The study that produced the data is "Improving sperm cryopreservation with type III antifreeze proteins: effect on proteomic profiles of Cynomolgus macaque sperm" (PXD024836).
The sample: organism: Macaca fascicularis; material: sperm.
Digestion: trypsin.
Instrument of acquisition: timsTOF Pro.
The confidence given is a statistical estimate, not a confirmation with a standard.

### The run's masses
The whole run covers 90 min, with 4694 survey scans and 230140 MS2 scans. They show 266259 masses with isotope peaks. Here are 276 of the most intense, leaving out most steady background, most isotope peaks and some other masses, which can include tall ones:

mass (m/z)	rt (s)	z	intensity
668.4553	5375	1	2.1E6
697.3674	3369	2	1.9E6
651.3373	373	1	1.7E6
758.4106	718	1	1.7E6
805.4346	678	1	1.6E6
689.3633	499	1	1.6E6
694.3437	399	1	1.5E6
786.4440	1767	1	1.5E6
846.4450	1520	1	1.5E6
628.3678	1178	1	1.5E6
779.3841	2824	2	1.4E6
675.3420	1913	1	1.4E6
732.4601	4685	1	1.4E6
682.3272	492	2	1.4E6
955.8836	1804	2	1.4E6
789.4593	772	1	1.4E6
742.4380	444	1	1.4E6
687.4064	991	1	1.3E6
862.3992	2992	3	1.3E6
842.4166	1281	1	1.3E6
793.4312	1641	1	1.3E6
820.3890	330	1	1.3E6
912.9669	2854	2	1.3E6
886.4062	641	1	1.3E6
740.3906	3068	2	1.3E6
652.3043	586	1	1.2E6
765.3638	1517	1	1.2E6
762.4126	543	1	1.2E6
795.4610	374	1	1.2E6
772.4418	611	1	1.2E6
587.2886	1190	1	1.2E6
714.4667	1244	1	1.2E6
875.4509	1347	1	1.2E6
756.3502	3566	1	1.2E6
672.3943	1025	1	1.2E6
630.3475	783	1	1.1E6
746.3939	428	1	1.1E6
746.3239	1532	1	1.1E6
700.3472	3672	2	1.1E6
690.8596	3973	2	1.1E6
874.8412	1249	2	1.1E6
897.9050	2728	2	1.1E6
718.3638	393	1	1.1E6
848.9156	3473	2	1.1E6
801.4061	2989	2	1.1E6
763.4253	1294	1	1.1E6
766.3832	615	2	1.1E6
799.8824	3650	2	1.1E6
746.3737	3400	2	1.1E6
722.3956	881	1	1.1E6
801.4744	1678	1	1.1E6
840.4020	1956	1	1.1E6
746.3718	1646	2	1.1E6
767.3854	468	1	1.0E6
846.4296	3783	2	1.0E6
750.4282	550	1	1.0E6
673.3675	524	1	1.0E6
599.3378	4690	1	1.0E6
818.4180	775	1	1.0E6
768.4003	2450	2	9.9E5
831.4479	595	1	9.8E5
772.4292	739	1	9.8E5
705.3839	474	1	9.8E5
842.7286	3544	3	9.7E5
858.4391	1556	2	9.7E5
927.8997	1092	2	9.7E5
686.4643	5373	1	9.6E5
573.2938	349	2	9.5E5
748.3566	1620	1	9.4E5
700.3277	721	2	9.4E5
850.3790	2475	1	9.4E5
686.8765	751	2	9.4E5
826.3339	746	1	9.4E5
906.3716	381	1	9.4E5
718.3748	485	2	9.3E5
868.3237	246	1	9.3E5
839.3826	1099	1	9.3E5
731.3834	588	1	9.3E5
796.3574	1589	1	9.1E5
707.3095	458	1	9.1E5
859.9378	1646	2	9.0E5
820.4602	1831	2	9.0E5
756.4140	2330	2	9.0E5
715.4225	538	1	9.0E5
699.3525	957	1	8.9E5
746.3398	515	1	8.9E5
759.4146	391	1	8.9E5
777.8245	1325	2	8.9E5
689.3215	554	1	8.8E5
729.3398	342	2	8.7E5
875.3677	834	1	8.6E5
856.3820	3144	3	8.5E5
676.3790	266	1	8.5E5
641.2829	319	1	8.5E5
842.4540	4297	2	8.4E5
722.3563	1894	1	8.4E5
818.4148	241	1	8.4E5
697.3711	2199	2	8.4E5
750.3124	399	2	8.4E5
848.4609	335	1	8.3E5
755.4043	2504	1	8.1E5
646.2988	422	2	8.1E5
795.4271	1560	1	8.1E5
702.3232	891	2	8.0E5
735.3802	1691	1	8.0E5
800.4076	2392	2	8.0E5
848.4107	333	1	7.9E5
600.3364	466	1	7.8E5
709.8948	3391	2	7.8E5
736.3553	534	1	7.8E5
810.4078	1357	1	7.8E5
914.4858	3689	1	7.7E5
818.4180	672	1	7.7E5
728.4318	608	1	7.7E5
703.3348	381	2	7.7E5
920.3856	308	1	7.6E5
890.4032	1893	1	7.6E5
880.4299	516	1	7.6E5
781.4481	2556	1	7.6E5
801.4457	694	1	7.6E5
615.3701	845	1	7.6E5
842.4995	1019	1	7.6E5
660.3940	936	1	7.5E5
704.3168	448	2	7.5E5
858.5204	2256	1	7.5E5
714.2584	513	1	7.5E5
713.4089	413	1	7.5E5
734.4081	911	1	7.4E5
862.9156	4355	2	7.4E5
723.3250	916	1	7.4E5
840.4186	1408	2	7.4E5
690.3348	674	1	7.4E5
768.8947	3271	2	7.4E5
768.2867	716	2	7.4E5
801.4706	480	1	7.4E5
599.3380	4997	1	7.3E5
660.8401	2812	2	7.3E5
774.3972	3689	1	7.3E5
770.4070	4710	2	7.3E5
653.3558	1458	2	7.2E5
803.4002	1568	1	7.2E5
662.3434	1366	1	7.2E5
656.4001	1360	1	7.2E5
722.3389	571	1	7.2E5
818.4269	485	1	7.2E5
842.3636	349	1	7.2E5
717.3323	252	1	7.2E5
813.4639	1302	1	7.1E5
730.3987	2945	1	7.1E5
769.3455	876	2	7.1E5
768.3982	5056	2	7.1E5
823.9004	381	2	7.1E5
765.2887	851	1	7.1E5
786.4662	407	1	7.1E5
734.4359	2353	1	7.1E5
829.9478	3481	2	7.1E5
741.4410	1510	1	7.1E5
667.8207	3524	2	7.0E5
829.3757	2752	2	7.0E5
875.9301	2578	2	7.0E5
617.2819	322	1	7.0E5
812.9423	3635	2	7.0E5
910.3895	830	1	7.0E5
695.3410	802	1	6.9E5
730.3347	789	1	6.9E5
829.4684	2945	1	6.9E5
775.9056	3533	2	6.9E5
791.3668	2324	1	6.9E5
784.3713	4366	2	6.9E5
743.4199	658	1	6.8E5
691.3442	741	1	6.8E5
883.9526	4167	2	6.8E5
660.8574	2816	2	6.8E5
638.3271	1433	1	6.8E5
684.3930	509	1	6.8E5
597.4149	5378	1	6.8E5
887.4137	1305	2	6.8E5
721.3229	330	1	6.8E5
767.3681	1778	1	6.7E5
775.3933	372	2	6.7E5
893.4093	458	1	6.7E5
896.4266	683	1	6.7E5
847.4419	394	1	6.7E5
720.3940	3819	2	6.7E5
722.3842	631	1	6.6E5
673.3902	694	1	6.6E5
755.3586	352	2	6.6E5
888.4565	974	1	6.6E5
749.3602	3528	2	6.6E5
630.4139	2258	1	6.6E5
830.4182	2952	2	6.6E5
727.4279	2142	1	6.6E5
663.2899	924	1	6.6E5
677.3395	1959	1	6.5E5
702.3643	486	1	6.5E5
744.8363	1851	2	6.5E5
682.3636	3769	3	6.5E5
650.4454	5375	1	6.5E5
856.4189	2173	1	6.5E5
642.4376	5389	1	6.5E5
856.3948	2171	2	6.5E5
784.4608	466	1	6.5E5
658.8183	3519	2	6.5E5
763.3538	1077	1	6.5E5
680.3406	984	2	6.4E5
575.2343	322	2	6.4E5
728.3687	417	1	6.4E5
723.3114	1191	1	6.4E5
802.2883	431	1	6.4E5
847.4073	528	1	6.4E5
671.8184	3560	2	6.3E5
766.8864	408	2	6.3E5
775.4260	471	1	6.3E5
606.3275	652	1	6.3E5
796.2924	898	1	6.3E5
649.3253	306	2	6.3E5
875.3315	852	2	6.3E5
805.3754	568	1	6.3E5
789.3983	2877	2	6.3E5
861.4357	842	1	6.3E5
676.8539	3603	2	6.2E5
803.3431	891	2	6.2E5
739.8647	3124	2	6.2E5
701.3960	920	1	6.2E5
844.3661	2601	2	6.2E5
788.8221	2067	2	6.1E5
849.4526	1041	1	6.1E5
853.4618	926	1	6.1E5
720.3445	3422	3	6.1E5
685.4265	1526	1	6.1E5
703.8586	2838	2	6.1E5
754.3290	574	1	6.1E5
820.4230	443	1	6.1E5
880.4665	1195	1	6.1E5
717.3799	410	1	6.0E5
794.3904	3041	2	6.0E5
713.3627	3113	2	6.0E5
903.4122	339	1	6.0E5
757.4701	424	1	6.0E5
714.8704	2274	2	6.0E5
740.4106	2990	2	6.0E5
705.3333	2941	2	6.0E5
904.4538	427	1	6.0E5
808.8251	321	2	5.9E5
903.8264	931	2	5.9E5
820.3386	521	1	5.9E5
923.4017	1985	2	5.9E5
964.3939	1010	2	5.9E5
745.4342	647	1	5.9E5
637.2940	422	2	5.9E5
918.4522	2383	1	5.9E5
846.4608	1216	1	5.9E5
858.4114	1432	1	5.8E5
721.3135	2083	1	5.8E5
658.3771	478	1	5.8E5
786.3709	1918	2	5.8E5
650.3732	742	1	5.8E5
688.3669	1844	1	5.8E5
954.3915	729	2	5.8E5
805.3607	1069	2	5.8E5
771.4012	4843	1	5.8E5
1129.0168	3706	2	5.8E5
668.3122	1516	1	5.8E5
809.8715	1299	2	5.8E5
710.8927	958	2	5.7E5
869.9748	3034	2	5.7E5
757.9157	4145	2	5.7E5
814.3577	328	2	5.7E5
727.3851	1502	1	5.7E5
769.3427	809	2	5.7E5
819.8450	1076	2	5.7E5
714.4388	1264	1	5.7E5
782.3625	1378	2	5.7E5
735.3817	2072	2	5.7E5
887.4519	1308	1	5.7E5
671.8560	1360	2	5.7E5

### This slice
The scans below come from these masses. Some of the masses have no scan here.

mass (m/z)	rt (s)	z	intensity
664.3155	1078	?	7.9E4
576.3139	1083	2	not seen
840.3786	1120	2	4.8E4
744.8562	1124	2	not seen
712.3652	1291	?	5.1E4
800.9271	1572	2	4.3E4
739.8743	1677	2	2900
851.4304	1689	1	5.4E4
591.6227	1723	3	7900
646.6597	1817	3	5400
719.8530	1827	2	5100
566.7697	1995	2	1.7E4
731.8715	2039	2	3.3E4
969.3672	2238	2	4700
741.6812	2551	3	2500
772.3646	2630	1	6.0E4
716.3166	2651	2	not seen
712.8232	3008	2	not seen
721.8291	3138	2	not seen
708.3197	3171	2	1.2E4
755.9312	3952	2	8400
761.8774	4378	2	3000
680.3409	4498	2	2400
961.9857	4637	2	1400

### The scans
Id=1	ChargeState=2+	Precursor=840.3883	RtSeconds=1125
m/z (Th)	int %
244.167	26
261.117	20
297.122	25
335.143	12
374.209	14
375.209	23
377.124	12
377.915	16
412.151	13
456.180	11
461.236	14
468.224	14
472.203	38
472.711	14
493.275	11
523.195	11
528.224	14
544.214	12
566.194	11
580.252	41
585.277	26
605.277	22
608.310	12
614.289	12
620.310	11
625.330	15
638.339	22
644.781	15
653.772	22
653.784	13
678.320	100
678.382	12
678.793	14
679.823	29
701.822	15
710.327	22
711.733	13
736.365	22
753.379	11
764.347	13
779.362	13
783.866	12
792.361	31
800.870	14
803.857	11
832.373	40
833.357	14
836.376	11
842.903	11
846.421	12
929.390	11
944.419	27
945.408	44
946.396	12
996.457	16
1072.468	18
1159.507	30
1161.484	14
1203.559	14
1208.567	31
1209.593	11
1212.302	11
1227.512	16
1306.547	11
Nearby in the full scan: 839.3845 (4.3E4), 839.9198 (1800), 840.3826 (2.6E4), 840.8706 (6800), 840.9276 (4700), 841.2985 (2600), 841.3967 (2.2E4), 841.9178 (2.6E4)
Assigned peaks: 335.143: y2 +C(cam)R | 472.203: y3 +H | 944.419: y7 | 472.711: y7++ | 1072.468: y8 +Q | 1159.507: y9 +S | 580.252: y9++ | 1306.547: y10 +F | 653.784: y10++ | 710.327: y11++ +L | 261.117: b2 +PY | 374.209: b3 +L | 608.310: b5 +FS | 736.365: b6 +Q | 1208.567: b10 | 528.224: y8-NH3++ | 644.781: y10-H2O++ | 701.822: y11-NH3++ | 523.195: internal FSQC(cam)
Likeliest peptide: PYLFSQC(cam)QAIHC(cam)R [very strong]

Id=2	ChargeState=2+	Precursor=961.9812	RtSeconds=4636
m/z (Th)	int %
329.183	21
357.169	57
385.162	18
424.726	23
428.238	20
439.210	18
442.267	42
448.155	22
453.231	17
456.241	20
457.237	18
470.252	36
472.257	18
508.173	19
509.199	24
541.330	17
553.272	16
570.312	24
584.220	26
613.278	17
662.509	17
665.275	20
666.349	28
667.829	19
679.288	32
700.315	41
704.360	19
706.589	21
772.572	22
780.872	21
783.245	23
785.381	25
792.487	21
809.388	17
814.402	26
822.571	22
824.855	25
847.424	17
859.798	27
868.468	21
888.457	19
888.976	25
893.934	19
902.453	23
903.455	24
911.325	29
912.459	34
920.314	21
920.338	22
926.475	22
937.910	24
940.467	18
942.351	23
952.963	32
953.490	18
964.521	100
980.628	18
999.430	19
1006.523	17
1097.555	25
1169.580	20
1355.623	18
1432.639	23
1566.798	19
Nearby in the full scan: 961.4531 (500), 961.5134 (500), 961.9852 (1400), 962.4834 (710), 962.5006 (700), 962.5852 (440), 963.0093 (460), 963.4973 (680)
Assigned peaks: 613.278: y5 | 700.315: y6 +S | 912.459: y8 +VI | 1097.555: y10 +NA | 1566.798: y15 | 357.169: b3 +LNE | 470.252: b4 +I | 940.467: b9 | 902.453: b17++ | 453.231: b4-NH3 | 666.349: b6-H2O | 809.388: b8-NH3 | 893.934: b17-NH3++ | 329.183: a3 | 952.963: precursor-H2O++ | 953.490: precursor-NH3++
Likeliest peptide: LNEIVDAANAVISHIDQT [moderate]

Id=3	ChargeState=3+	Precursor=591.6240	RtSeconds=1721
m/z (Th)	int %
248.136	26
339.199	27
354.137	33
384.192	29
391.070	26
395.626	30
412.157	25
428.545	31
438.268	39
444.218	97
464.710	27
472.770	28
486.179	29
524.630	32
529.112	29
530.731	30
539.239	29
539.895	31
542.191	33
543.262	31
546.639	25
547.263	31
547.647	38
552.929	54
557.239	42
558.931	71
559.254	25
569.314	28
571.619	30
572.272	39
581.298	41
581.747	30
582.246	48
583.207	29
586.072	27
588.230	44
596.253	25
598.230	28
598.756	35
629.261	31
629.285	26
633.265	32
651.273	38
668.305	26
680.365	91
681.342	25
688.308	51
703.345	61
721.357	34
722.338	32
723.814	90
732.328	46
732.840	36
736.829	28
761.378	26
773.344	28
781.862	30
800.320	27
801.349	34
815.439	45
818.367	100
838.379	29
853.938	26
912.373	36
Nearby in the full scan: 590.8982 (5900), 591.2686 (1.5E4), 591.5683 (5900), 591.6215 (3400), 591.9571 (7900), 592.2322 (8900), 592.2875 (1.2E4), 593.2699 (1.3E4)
Assigned peaks: no ion series assigned
Likeliest peptide: unidentified

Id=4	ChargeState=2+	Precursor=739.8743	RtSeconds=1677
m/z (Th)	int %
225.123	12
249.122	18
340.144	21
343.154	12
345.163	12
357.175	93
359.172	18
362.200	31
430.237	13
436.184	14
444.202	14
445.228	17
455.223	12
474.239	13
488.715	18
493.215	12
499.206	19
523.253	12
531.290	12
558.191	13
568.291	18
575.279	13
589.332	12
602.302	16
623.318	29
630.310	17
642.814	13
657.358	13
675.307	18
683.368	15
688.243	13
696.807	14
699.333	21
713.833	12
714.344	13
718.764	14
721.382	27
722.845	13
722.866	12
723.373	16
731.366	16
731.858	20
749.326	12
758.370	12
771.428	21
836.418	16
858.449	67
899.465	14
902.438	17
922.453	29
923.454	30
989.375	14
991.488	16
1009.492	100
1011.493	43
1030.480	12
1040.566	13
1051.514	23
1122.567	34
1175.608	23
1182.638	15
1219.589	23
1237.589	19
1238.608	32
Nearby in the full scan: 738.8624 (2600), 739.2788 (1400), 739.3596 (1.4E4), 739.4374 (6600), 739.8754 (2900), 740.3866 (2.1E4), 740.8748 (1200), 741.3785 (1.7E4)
Assigned peaks: 362.200: y3 +TNK | 721.382: y6 +VLM(ox) | 922.453: y8 +SN | 1009.492: y9 +S | 1122.567: y10 +L | 1237.589: y11 +D | 357.175: b3 +LQD | 758.370: b7 | 771.428: y7-CH4SO | 991.488: y9-H2O | 1219.589: y11-H2O | 225.123: b2-NH3 | 340.144: b3-NH3 | 731.366: precursor-NH3++ | 444.202: internal QDLS | 923.454: y8 iso1
Likeliest peptide: LQDLSSNVLM(ox)TNK [very strong]

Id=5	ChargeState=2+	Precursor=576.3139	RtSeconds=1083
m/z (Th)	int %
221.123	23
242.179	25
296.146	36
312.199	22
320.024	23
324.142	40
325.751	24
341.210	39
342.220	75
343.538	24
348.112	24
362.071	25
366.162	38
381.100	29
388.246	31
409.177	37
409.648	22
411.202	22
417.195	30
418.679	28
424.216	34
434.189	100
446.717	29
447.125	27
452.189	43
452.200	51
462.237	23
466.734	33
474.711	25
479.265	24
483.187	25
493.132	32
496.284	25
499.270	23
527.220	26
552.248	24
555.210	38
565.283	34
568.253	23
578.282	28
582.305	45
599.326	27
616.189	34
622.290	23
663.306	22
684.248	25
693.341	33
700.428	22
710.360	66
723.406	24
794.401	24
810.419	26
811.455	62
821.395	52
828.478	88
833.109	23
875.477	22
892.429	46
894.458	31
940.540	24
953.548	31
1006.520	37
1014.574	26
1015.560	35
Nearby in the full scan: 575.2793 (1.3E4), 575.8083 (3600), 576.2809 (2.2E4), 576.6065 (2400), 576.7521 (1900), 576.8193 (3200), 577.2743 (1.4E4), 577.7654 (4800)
Assigned peaks: 700.428: y6 | 828.478: y7 +Q | 1014.574: y8 +W | 324.142: b2 +HW | 452.200: b3 +Q | 565.283: b4 +I | 693.341: b5 +Q | 821.395: b6 +Q | 411.202: b6++ | 892.429: b7 +A | 446.717: b7++ | 811.455: y7-NH3 | 499.270: y8-NH3++ | 434.189: b3-H2O | 296.146: a2
Likeliest peptide: HWQIQQALK [very strong]

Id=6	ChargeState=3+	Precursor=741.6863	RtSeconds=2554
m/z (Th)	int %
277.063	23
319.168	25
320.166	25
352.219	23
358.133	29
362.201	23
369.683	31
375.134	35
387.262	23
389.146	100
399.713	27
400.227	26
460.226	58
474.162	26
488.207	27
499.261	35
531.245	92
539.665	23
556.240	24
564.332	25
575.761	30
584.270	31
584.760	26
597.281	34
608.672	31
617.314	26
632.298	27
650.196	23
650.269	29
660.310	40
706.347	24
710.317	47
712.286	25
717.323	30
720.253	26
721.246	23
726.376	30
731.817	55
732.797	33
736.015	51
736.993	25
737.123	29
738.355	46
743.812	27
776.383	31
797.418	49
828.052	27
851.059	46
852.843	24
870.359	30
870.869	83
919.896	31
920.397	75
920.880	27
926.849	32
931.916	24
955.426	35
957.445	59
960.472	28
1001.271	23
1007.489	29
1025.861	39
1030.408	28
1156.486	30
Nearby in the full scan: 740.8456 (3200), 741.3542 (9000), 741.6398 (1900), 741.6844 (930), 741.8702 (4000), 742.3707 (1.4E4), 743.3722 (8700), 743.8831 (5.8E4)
Assigned peaks: 362.201: y3 +SQK | 499.261: y4 +H | 726.376: y6 +QV | 797.418: y7 +A | 957.445: y8 +C(cam) | 375.134: b3 +C(cam)VD | 488.207: b4 +L | 738.355: b6 +HI | 369.683: b6++ | 584.270: b10++ | 575.761: b10-NH3++ | 736.015: precursor-NH3+++
Likeliest peptide: C(cam)VDLHIISNDVC(cam)AQVHSQK [strong]

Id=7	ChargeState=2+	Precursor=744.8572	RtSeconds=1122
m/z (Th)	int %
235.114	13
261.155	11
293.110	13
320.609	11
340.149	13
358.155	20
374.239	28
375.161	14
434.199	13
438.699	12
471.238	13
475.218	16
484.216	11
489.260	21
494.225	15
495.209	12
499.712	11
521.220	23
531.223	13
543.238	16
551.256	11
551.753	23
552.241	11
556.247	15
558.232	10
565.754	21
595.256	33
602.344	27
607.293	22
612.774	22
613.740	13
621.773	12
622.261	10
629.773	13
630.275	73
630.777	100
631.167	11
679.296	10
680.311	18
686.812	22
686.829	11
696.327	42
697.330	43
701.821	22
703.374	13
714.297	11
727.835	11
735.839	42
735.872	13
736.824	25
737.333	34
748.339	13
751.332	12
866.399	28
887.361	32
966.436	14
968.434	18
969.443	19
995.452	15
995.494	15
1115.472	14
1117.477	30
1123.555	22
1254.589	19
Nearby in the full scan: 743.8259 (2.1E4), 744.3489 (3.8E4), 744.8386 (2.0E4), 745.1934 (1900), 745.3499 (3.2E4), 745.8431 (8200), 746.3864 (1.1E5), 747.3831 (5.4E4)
Assigned peaks: 261.155: y2 +NK | 374.239: y3 +L | 489.260: y4 +D | 602.344: y5 +I | 995.494: y8 +TYE | 1123.555: y9 +Q | 1254.589: y10 +M | 696.327: y11++ +H | 235.114: b2 +PH | 595.256: b5 +MQT | 887.361: b7 +YE | 1115.472: b9 +ID | 558.232: b9++ | 735.839: precursor-H2O++ | 340.149: internal EID-H2O | 358.155: internal EID | 471.238: internal EIDL | 521.220: internal YEID
Likeliest peptide: PHMQTYEIDLNK [very strong]

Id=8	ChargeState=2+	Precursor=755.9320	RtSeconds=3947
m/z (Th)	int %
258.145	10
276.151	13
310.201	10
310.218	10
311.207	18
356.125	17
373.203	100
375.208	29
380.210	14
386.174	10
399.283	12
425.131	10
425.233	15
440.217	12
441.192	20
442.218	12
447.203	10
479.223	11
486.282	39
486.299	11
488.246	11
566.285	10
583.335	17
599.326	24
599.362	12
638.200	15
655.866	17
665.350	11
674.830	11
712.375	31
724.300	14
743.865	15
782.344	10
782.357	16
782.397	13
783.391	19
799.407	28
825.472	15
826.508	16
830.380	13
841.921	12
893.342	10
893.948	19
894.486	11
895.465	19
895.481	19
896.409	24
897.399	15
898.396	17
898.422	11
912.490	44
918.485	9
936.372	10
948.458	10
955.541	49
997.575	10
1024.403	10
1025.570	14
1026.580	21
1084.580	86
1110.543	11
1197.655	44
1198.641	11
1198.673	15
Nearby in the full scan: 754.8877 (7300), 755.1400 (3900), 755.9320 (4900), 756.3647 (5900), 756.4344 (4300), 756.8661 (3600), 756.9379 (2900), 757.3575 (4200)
Assigned peaks: 276.151: y2 +EK | 373.203: y3 +P | 486.282: y4 +L | 599.362: y5 +L | 955.541: y8 +ENL | 1084.580: y9 +E | 1197.655: y10 +L | 599.326: y10++ | 655.866: y11++ +L | 799.407: b7 | 912.490: b8 +L | 1025.570: b9 +L | 258.145: y2-H2O | 894.486: b8-H2O | 895.465: b8-NH3 | 997.575: a9
Likeliest peptide: ISLLEENLLLPEK [very strong]

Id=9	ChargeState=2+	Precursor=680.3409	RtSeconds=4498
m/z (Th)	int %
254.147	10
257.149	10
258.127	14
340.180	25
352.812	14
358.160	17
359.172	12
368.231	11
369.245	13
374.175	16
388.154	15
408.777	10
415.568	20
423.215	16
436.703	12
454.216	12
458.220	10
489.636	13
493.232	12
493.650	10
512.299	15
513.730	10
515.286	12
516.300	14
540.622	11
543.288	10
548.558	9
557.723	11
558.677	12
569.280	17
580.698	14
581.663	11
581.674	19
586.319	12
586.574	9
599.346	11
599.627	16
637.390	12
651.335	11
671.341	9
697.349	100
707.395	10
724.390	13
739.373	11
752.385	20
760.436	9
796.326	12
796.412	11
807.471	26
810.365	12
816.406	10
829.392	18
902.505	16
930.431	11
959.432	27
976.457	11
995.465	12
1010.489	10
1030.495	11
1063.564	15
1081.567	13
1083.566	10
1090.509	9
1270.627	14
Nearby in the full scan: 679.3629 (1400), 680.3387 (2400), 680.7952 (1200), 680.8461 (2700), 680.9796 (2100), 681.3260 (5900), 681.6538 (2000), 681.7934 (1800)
Assigned peaks: no ion series assigned
Likeliest peptide: no reliable match

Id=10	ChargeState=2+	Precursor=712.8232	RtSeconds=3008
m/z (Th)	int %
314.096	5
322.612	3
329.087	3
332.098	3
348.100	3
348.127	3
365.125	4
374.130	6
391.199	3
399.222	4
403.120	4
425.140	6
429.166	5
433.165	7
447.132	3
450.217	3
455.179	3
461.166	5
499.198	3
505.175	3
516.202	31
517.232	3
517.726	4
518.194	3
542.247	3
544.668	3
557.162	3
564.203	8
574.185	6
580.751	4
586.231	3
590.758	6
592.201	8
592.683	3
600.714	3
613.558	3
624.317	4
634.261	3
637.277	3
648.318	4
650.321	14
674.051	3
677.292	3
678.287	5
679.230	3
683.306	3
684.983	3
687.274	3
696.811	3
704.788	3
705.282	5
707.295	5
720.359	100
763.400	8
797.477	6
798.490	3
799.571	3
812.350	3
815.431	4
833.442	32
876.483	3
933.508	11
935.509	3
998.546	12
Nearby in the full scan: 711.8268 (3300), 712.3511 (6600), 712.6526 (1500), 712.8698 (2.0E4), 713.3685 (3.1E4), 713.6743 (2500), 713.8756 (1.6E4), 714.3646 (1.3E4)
Assigned peaks: 720.359: y6 | 833.442: y7 +L | 314.096: b3 +S(-h2o)ED | 461.166: b4 +F | 592.201: b5 +M | 705.282: b6 +L | 815.431: y7-H2O | 574.185: b5-H2O | 687.274: b6-H2O | 433.165: a4 | 564.203: a5 | 677.292: a6
Likeliest peptide: S(-h2o)EDFMLPAYVDR [very weak]; else SE(-h2o)DFMLPAYVDR [very weak]; else SED(-h2o)FMLPAYVDR [very weak]
The site of the modification is ambiguous.

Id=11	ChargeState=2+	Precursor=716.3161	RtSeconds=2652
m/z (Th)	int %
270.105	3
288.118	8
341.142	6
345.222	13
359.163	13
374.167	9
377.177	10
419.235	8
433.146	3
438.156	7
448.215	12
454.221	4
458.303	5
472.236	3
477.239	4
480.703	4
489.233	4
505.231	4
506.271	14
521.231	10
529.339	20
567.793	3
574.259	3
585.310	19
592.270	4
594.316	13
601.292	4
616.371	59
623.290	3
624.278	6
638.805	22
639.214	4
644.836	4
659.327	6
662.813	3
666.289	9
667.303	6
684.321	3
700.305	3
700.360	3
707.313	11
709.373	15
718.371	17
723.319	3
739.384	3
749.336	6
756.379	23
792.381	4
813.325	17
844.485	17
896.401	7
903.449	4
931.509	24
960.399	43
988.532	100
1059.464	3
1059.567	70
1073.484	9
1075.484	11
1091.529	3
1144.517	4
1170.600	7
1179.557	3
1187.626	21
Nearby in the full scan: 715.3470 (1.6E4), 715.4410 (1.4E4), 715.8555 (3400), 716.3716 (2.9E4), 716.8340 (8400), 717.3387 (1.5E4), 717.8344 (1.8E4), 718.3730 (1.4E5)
Assigned peaks: 419.235: y3 +PFR | 506.271: y4 +S | 666.289: y5 +C(cam) | 813.325: y6 +M(ox) | 960.399: y7 +F | 480.703: y7++ | 1073.484: y8 +L | 1144.517: y9 +A | 623.290: y10++ +T | 288.118: b3 +GET | 472.236: b5 +AL | 489.233: y4-NH3 | 749.336: y6-CH4SO | 896.401: y7-CH4SO | 270.105: b3-H2O | 341.142: b4-H2O | 454.221: b5-H2O | 601.292: b6-H2O | 684.321: precursor-CH4SO++ | 707.313: precursor-H2O++
Likeliest peptide: GETALFM(ox)C(cam)SPFR [very strong]

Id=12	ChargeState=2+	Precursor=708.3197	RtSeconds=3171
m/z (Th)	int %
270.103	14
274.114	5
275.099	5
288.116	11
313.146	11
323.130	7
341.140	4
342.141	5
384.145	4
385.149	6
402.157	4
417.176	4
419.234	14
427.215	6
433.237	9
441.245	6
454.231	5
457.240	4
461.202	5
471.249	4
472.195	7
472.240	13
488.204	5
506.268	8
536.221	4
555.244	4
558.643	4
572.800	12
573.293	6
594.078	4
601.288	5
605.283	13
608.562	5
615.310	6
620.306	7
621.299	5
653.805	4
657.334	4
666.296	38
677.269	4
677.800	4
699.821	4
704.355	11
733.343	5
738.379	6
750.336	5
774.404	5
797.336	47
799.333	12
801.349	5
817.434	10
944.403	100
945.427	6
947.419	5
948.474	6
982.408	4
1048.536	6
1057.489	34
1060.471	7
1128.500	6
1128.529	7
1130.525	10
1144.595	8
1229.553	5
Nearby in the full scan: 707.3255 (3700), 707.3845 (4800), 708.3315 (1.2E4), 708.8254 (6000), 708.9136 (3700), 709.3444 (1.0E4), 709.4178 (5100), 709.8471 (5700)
Relative to scan 11, the neutral mass is about 15.99 Da lighter. Shared peaks include that scan's b3, b5, y3, y4 and y5. Moved by the same mass: scan 11's y6 to 797.336, y7 to 944.403, y8 to 1057.489, y9 to 1128.529.
Assigned peaks: 419.234: y3 +PFR | 506.268: y4 +S | 666.296: y5 +C(cam) | 797.336: y6 +M | 944.403: y7 +F | 1057.489: y8 +L | 1128.529: y9 +A | 1229.553: y10 +T | 288.116: b3 +GET | 472.240: b5 +AL | 750.336: b7 +FM | 270.103: b3-H2O | 341.140: b4-H2O | 454.231: b5-H2O | 601.288: b6-H2O | 433.237: internal TALF
Likeliest peptide: GETALFMC(cam)SPFR [very strong]

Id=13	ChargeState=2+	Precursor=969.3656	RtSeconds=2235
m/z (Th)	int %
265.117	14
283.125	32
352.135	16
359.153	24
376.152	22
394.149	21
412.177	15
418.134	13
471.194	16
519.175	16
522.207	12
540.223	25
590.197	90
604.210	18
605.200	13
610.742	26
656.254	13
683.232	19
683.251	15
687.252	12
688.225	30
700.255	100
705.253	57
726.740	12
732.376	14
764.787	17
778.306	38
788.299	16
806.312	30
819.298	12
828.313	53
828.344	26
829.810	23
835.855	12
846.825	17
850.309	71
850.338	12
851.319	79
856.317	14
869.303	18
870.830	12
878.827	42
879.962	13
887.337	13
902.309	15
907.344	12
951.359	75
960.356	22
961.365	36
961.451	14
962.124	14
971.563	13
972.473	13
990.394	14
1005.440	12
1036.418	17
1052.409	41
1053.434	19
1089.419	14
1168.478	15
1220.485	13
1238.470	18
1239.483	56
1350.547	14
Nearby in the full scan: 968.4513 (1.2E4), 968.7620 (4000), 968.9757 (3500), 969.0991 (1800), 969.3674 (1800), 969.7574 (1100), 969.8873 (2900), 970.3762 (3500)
Assigned peaks: 283.125: y2 +TY | 412.177: y3 +E | 540.223: y4 +Q | 700.255: y5 +C(cam) | 590.197: b4 | 687.252: b5 +P | 850.309: b6 +Y | 951.359: b7 +T | 1052.409: b8 +T | 1238.470: b9 +W | 828.313: b12++ +C(cam)QE | 878.827: b13++ +T | 265.117: y2-H2O | 522.207: y4-H2O | 683.232: y5-NH3 | 869.303: y6-NH3 | 1220.485: b9-H2O | 610.742: b9-H2O++ | 819.298: b12-H2O++ | 960.356: precursor-H2O++ | 359.153: internal QET | 418.134: internal C(cam)QE | 604.210: internal WC(cam)QE
Likeliest peptide: HYC(cam)EPYTTWC(cam)QETY [very strong]

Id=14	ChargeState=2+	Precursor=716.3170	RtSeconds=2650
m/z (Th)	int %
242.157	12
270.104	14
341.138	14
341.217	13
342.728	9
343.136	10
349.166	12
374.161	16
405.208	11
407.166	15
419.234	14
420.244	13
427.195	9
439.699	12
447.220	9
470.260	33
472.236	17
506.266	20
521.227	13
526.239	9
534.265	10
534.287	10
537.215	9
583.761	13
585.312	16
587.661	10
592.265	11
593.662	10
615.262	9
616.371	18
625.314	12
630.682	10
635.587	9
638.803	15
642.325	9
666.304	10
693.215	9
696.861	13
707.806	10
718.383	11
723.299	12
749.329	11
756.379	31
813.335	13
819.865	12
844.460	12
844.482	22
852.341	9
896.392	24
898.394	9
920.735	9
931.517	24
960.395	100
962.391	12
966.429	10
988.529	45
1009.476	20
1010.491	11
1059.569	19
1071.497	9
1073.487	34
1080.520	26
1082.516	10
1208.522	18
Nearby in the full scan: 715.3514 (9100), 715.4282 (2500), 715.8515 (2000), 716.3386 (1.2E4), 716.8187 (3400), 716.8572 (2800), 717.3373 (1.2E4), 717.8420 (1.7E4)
Same precursor as scan 11 and at about the same time. Shared peaks include that scan's b5, y3, y4, y5, y6, y7 and y8.
Assigned peaks: 419.234: y3 +PFR | 506.266: y4 +S | 666.304: y5 +C(cam) | 813.335: y6 +M(ox) | 407.166: y6++ | 960.395: y7 +F | 1073.487: y8 +L | 472.236: b5 | 749.329: y6-CH4SO | 1009.476: y8-CH4SO | 1080.520: y9-CH4SO | 270.104: b3-H2O | 341.138: b4-H2O | 707.806: precursor-NH3++
Likeliest peptide: GETALFM(ox)C(cam)SPFR [very strong]

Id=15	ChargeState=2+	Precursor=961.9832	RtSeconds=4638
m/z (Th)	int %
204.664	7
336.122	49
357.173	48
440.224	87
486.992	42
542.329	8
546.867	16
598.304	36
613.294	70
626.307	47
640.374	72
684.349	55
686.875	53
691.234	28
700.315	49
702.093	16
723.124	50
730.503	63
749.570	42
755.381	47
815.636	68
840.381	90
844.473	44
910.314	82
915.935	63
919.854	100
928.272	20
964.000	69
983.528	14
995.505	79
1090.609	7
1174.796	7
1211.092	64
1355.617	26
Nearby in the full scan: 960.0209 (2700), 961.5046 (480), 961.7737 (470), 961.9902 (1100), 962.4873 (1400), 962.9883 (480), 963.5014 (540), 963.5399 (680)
Assigned peaks: 613.294: y5 | 700.315: y6 +S | 983.528: y9 +AVI | 357.173: b3 +LNE | 684.349: b6 +IVD | 755.381: b7 +A
Likeliest peptide: LNEIVDAANAVISHIDQT [moderate]

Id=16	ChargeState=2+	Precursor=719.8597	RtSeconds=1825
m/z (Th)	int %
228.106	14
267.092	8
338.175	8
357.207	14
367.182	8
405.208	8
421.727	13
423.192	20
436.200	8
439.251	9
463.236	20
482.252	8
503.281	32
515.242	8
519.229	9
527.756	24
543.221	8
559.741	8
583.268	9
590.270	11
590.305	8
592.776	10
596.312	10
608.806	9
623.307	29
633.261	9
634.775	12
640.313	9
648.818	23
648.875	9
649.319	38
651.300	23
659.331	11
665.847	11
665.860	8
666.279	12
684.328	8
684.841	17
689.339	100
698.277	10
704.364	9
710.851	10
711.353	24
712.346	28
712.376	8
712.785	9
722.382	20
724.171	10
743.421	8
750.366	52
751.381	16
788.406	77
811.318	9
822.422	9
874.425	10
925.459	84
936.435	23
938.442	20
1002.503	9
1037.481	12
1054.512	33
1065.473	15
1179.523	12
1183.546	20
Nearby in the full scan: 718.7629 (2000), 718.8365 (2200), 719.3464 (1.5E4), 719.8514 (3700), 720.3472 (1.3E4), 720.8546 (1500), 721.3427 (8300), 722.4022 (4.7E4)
Assigned peaks: 503.281: y4 | 689.339: y6 +AD | 788.406: y7 +V | 925.459: y8 +H | 463.236: y8++ | 1054.512: y9 +E | 527.756: y9++ | 1183.546: y10 +E | 648.818: y11++ +L | 684.328: y12++ +A | 651.300: b6 | 750.366: b7 +V | 936.435: b9 +AD | 1065.473: b10 +E | 1179.523: b11 +N | 590.270: b11++ | 357.207: y3-NH3 | 1037.481: y9-NH3 | 583.268: y10-H2O++ | 640.313: y11-NH3++ | 623.307: a6 | 710.851: precursor-H2O++ | 711.353: precursor-NH3++ | 423.192: internal HVAD
Likeliest peptide: AALEEHVADENLK [very strong]

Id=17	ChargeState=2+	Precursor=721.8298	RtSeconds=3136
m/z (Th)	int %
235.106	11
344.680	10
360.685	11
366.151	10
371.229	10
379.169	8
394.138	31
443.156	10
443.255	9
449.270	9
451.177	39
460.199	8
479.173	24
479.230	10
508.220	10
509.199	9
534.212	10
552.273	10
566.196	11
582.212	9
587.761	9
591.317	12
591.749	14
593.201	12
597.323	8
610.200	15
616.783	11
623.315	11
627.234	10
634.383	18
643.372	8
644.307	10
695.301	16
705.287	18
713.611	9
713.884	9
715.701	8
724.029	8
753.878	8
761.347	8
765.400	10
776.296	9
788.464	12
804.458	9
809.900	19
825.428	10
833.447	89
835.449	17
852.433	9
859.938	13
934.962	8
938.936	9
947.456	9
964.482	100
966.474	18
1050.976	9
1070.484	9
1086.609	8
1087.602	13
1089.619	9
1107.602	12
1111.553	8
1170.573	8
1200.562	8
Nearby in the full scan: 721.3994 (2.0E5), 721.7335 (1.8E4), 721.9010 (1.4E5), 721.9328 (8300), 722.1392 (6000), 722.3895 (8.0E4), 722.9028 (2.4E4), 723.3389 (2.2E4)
Assigned peaks: 552.273: y4 | 623.315: y5 +A | 360.685: y6++ +P | 833.447: y7 +L | 964.482: y8 +M | 1111.553: y9 +F | 479.173: b4 | 947.456: y8-NH3 | 705.287: b6-H2O | 451.177: a4 | 394.138: internal DFM
Likeliest peptide: SEDFMLPAYVDR [very strong]

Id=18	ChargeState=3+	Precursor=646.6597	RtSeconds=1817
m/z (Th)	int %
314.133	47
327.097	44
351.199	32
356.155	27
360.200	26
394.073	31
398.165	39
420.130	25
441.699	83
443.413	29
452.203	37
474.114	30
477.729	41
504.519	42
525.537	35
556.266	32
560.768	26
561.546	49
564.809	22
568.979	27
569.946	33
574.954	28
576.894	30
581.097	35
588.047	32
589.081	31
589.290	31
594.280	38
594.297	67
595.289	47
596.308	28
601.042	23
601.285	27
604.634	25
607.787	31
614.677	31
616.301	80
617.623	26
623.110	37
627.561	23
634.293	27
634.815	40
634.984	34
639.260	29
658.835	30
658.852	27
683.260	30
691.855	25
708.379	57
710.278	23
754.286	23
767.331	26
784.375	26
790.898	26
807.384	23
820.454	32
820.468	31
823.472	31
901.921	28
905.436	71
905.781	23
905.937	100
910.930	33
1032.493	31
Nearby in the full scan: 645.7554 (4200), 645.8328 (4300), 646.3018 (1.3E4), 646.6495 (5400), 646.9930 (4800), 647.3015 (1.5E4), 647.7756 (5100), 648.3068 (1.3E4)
Assigned peaks: 360.200: y3 +ANR | 594.297: y5 +FS | 820.468: y7 +LL | 574.954: y15+++ | 905.436: y16++ +S | 441.699: b8++ | 616.301: b11++ +VHL | 314.133: b3-NH3 | 607.787: b11-NH3++ | 905.937: y16++ iso1
Likeliest peptide: KSDVEDHAVHLLFSANR [strong]

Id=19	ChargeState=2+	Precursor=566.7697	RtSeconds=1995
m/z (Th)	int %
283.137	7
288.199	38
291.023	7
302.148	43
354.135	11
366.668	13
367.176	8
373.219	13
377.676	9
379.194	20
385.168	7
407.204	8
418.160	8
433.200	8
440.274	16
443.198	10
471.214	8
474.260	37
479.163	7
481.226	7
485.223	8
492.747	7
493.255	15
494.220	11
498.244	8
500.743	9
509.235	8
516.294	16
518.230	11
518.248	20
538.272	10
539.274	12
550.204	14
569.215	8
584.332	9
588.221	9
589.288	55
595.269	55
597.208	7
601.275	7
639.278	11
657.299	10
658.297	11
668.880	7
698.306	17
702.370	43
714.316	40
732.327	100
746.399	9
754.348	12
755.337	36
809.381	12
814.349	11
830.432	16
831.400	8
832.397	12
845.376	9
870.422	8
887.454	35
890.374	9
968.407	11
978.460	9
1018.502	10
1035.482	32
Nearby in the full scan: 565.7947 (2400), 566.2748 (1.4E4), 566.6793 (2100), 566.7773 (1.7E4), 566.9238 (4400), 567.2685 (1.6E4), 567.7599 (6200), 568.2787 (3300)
Assigned peaks: 379.194: y3 +MTK | 494.220: y4 +D | 595.269: y5 +T | 732.327: y6 +H | 366.668: y6++ | 831.400: y7 +V | 978.460: y8 +F | 1035.482: y9 +G | 518.248: y9++ | 302.148: b3 +PGF | 538.272: b5 +VH | 754.348: b7 +TD | 377.676: b7++ | 443.198: b8++ +M | 714.316: y6-H2O | 481.226: y8-NH3++ | 509.235: y9-H2O++ | 968.407: b9-H2O | 354.135: internal HTD
Likeliest peptide: PGFVHTDMTK [very strong]

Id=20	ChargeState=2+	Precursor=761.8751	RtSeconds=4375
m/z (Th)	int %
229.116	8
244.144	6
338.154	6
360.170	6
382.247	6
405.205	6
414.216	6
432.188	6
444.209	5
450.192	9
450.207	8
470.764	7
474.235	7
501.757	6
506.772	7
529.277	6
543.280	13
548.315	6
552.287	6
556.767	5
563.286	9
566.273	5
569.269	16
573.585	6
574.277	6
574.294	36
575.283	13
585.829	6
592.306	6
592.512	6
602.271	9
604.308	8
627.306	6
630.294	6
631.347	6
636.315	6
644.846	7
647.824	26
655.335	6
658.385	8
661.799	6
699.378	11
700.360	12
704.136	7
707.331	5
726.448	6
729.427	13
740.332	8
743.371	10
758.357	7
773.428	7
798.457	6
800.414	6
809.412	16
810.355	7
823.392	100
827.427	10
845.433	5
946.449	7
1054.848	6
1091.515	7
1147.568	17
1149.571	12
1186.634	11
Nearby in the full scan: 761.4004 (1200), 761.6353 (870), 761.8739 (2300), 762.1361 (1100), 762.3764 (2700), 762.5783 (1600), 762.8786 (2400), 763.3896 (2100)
Assigned peaks: 450.207: y4 | 563.286: y5 +L | 823.392: y7 +PY | 1147.568: y10 +PNL | 574.294: y10++ | 647.824: y11++ +F | 229.116: b2 +LD | 700.360: b6 | 432.188: y4-H2O | 569.269: b5-H2O
Likeliest peptide: LDFPNLPYLMDGK [moderate]

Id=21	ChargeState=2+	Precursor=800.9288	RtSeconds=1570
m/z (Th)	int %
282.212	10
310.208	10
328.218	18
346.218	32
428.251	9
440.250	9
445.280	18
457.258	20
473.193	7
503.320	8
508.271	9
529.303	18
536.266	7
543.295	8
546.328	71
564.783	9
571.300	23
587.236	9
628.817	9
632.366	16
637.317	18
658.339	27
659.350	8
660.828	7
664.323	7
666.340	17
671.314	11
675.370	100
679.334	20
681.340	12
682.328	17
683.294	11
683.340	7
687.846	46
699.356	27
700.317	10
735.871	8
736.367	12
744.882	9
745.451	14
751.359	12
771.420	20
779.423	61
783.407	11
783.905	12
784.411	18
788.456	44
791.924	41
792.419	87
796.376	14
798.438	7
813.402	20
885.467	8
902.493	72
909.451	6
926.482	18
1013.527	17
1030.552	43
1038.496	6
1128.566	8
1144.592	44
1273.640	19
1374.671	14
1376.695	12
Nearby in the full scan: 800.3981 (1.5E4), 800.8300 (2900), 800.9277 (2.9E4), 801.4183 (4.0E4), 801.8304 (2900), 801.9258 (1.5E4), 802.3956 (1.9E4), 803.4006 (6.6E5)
Assigned peaks: 346.218: y2 +K(carb)R | 445.280: y3 +V | 546.328: y4 +T | 675.370: y5 +E | 788.456: y6 +L | 902.493: y7 +N | 1030.552: y8 +Q | 1144.592: y9 +N | 1273.640: y10 +E | 637.317: y10++ | 1374.671: y11 +T | 687.846: y11++ | 328.218: b3 +LLT | 457.258: b4 +E | 571.300: b5 +N | 699.356: b6 +Q | 813.402: b7 +N | 926.482: b8 +L | 428.251: y3-NH3 | 529.303: y4-NH3 | 658.339: y5-NH3 | 771.420: y6-NH3 | 885.467: y7-NH3 | 1013.527: y8-NH3 | 628.817: y10-NH3++ | 679.334: y11-NH3++ | 735.871: y12-NH3++ | 310.208: b3-H2O | 681.340: b6-H2O | 682.328: b6-NH3 | 796.376: b7-NH3 | 909.451: b8-NH3 | 1038.496: b9-NH3 | 791.924: precursor-H2O++ | 792.419: precursor-NH3++ | 473.193: internal TENQ | 736.367: y12-NH3++ iso1
Likeliest peptide: LLTENQNLETVK(carb)R [strong]

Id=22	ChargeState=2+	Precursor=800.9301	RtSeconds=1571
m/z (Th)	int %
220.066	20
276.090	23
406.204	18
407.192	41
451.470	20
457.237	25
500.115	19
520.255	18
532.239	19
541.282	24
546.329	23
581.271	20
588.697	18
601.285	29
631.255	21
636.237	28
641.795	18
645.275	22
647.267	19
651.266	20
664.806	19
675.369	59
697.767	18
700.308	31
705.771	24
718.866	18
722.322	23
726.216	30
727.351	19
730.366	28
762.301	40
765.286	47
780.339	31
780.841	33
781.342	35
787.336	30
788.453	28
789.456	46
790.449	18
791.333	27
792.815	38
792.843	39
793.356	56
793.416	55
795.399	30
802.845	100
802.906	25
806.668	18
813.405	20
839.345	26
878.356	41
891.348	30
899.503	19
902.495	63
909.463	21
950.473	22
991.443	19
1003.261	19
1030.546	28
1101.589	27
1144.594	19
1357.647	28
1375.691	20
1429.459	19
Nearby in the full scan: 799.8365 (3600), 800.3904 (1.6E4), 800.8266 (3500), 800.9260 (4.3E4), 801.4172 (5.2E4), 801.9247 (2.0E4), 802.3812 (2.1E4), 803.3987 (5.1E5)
The same precursor as scan 21 and at about the same time. Shared peaks include scan 21's b7, y4, y5, y6, y7, y8 and y9.
Assigned peaks: 546.329: y4 | 675.369: y5 +E | 788.453: y6 +L | 902.495: y7 +N | 1030.546: y8 +Q | 1144.594: y9 +N | 813.405: b7 | 1357.647: y11-NH3 | 909.463: b8-NH3
Likeliest peptide: LLTENQNLETVK(carb)R [strong]

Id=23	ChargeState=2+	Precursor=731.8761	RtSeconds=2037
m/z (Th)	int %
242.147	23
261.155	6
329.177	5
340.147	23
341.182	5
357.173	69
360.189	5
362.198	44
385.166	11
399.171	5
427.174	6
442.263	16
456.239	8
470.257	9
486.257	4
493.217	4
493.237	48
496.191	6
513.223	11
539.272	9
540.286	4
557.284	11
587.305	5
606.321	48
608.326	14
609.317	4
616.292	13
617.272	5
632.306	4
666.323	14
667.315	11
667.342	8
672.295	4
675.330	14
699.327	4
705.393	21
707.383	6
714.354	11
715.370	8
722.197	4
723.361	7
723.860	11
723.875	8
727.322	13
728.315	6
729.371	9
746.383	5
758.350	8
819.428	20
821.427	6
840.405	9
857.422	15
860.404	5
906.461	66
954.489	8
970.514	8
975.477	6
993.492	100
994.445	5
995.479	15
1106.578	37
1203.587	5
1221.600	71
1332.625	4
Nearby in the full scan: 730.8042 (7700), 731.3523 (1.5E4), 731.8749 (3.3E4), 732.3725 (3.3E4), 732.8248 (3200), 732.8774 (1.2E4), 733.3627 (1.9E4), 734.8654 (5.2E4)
Relative to scan 4, this peptide measures about 16.00 Da lighter. Shared peaks include scan 4's b3 and y3. Shifted by that mass: that scan's y6 to 705.393, y8 to 906.461, y9 to 993.492, y10 to 1106.578, y11 to 1221.600.
Assigned peaks: 261.155: y2 +NK | 362.198: y3 +T | 493.237: y4 +M | 606.321: y5 +L | 705.393: y6 +V | 819.428: y7 +N | 906.461: y8 +S | 993.492: y9 +S | 1106.578: y10 +L | 1221.600: y11 +D | 675.330: y12++ +Q | 242.147: b2 +LQ | 357.173: b3 +D | 470.257: b4 +L | 557.284: b5 +S | 758.350: b7 +SN | 857.422: b8 +V | 970.514: b9 +L | 975.477: y9-H2O | 1203.587: y11-H2O | 1332.625: y12-NH3 | 666.323: y12-H2O++ | 340.147: b3-NH3 | 539.272: b5-H2O | 840.405: b8-NH3 | 329.177: a3 | 442.263: a4 | 723.361: precursor-NH3++ | 723.860: precursor-NH3++ iso1
Likeliest peptide: LQDLSSNVLMTNK [very strong]

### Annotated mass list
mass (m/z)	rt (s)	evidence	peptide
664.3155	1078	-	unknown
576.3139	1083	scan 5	HWQIQQALK
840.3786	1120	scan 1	PYLFSQC(cam)QAIHC(cam)R
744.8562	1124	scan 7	PHMQTYEIDLNK
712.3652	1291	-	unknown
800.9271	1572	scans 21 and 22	LLTENQNLETVK(carb)R
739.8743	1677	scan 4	LQDLSSNVLM(ox)TNK
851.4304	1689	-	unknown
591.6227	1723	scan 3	unknown
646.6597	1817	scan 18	KSDVEDHAVHLLFSANR
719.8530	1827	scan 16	AALEEHVADENLK
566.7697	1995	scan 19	PGFVHTDMTK
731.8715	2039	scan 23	LQDLSSNVLMTNK
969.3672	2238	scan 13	HYC(cam)EPYTTWC(cam)QETY
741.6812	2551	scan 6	C(cam)VDLHIISNDVC(cam)AQVHSQK
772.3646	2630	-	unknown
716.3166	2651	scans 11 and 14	GETALFM(ox)C(cam)SPFR
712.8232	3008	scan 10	S(-h2o)EDFMLPAYVDR (only a guess)
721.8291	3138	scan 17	SEDFMLPAYVDR
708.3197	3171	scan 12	GETALFMC(cam)SPFR
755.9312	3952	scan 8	ISLLEENLLLPEK
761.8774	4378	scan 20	LDFPNLPYLMDGK (uncertain)
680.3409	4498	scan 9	unknown
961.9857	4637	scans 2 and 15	LNEIVDAANAVISHIDQT (uncertain)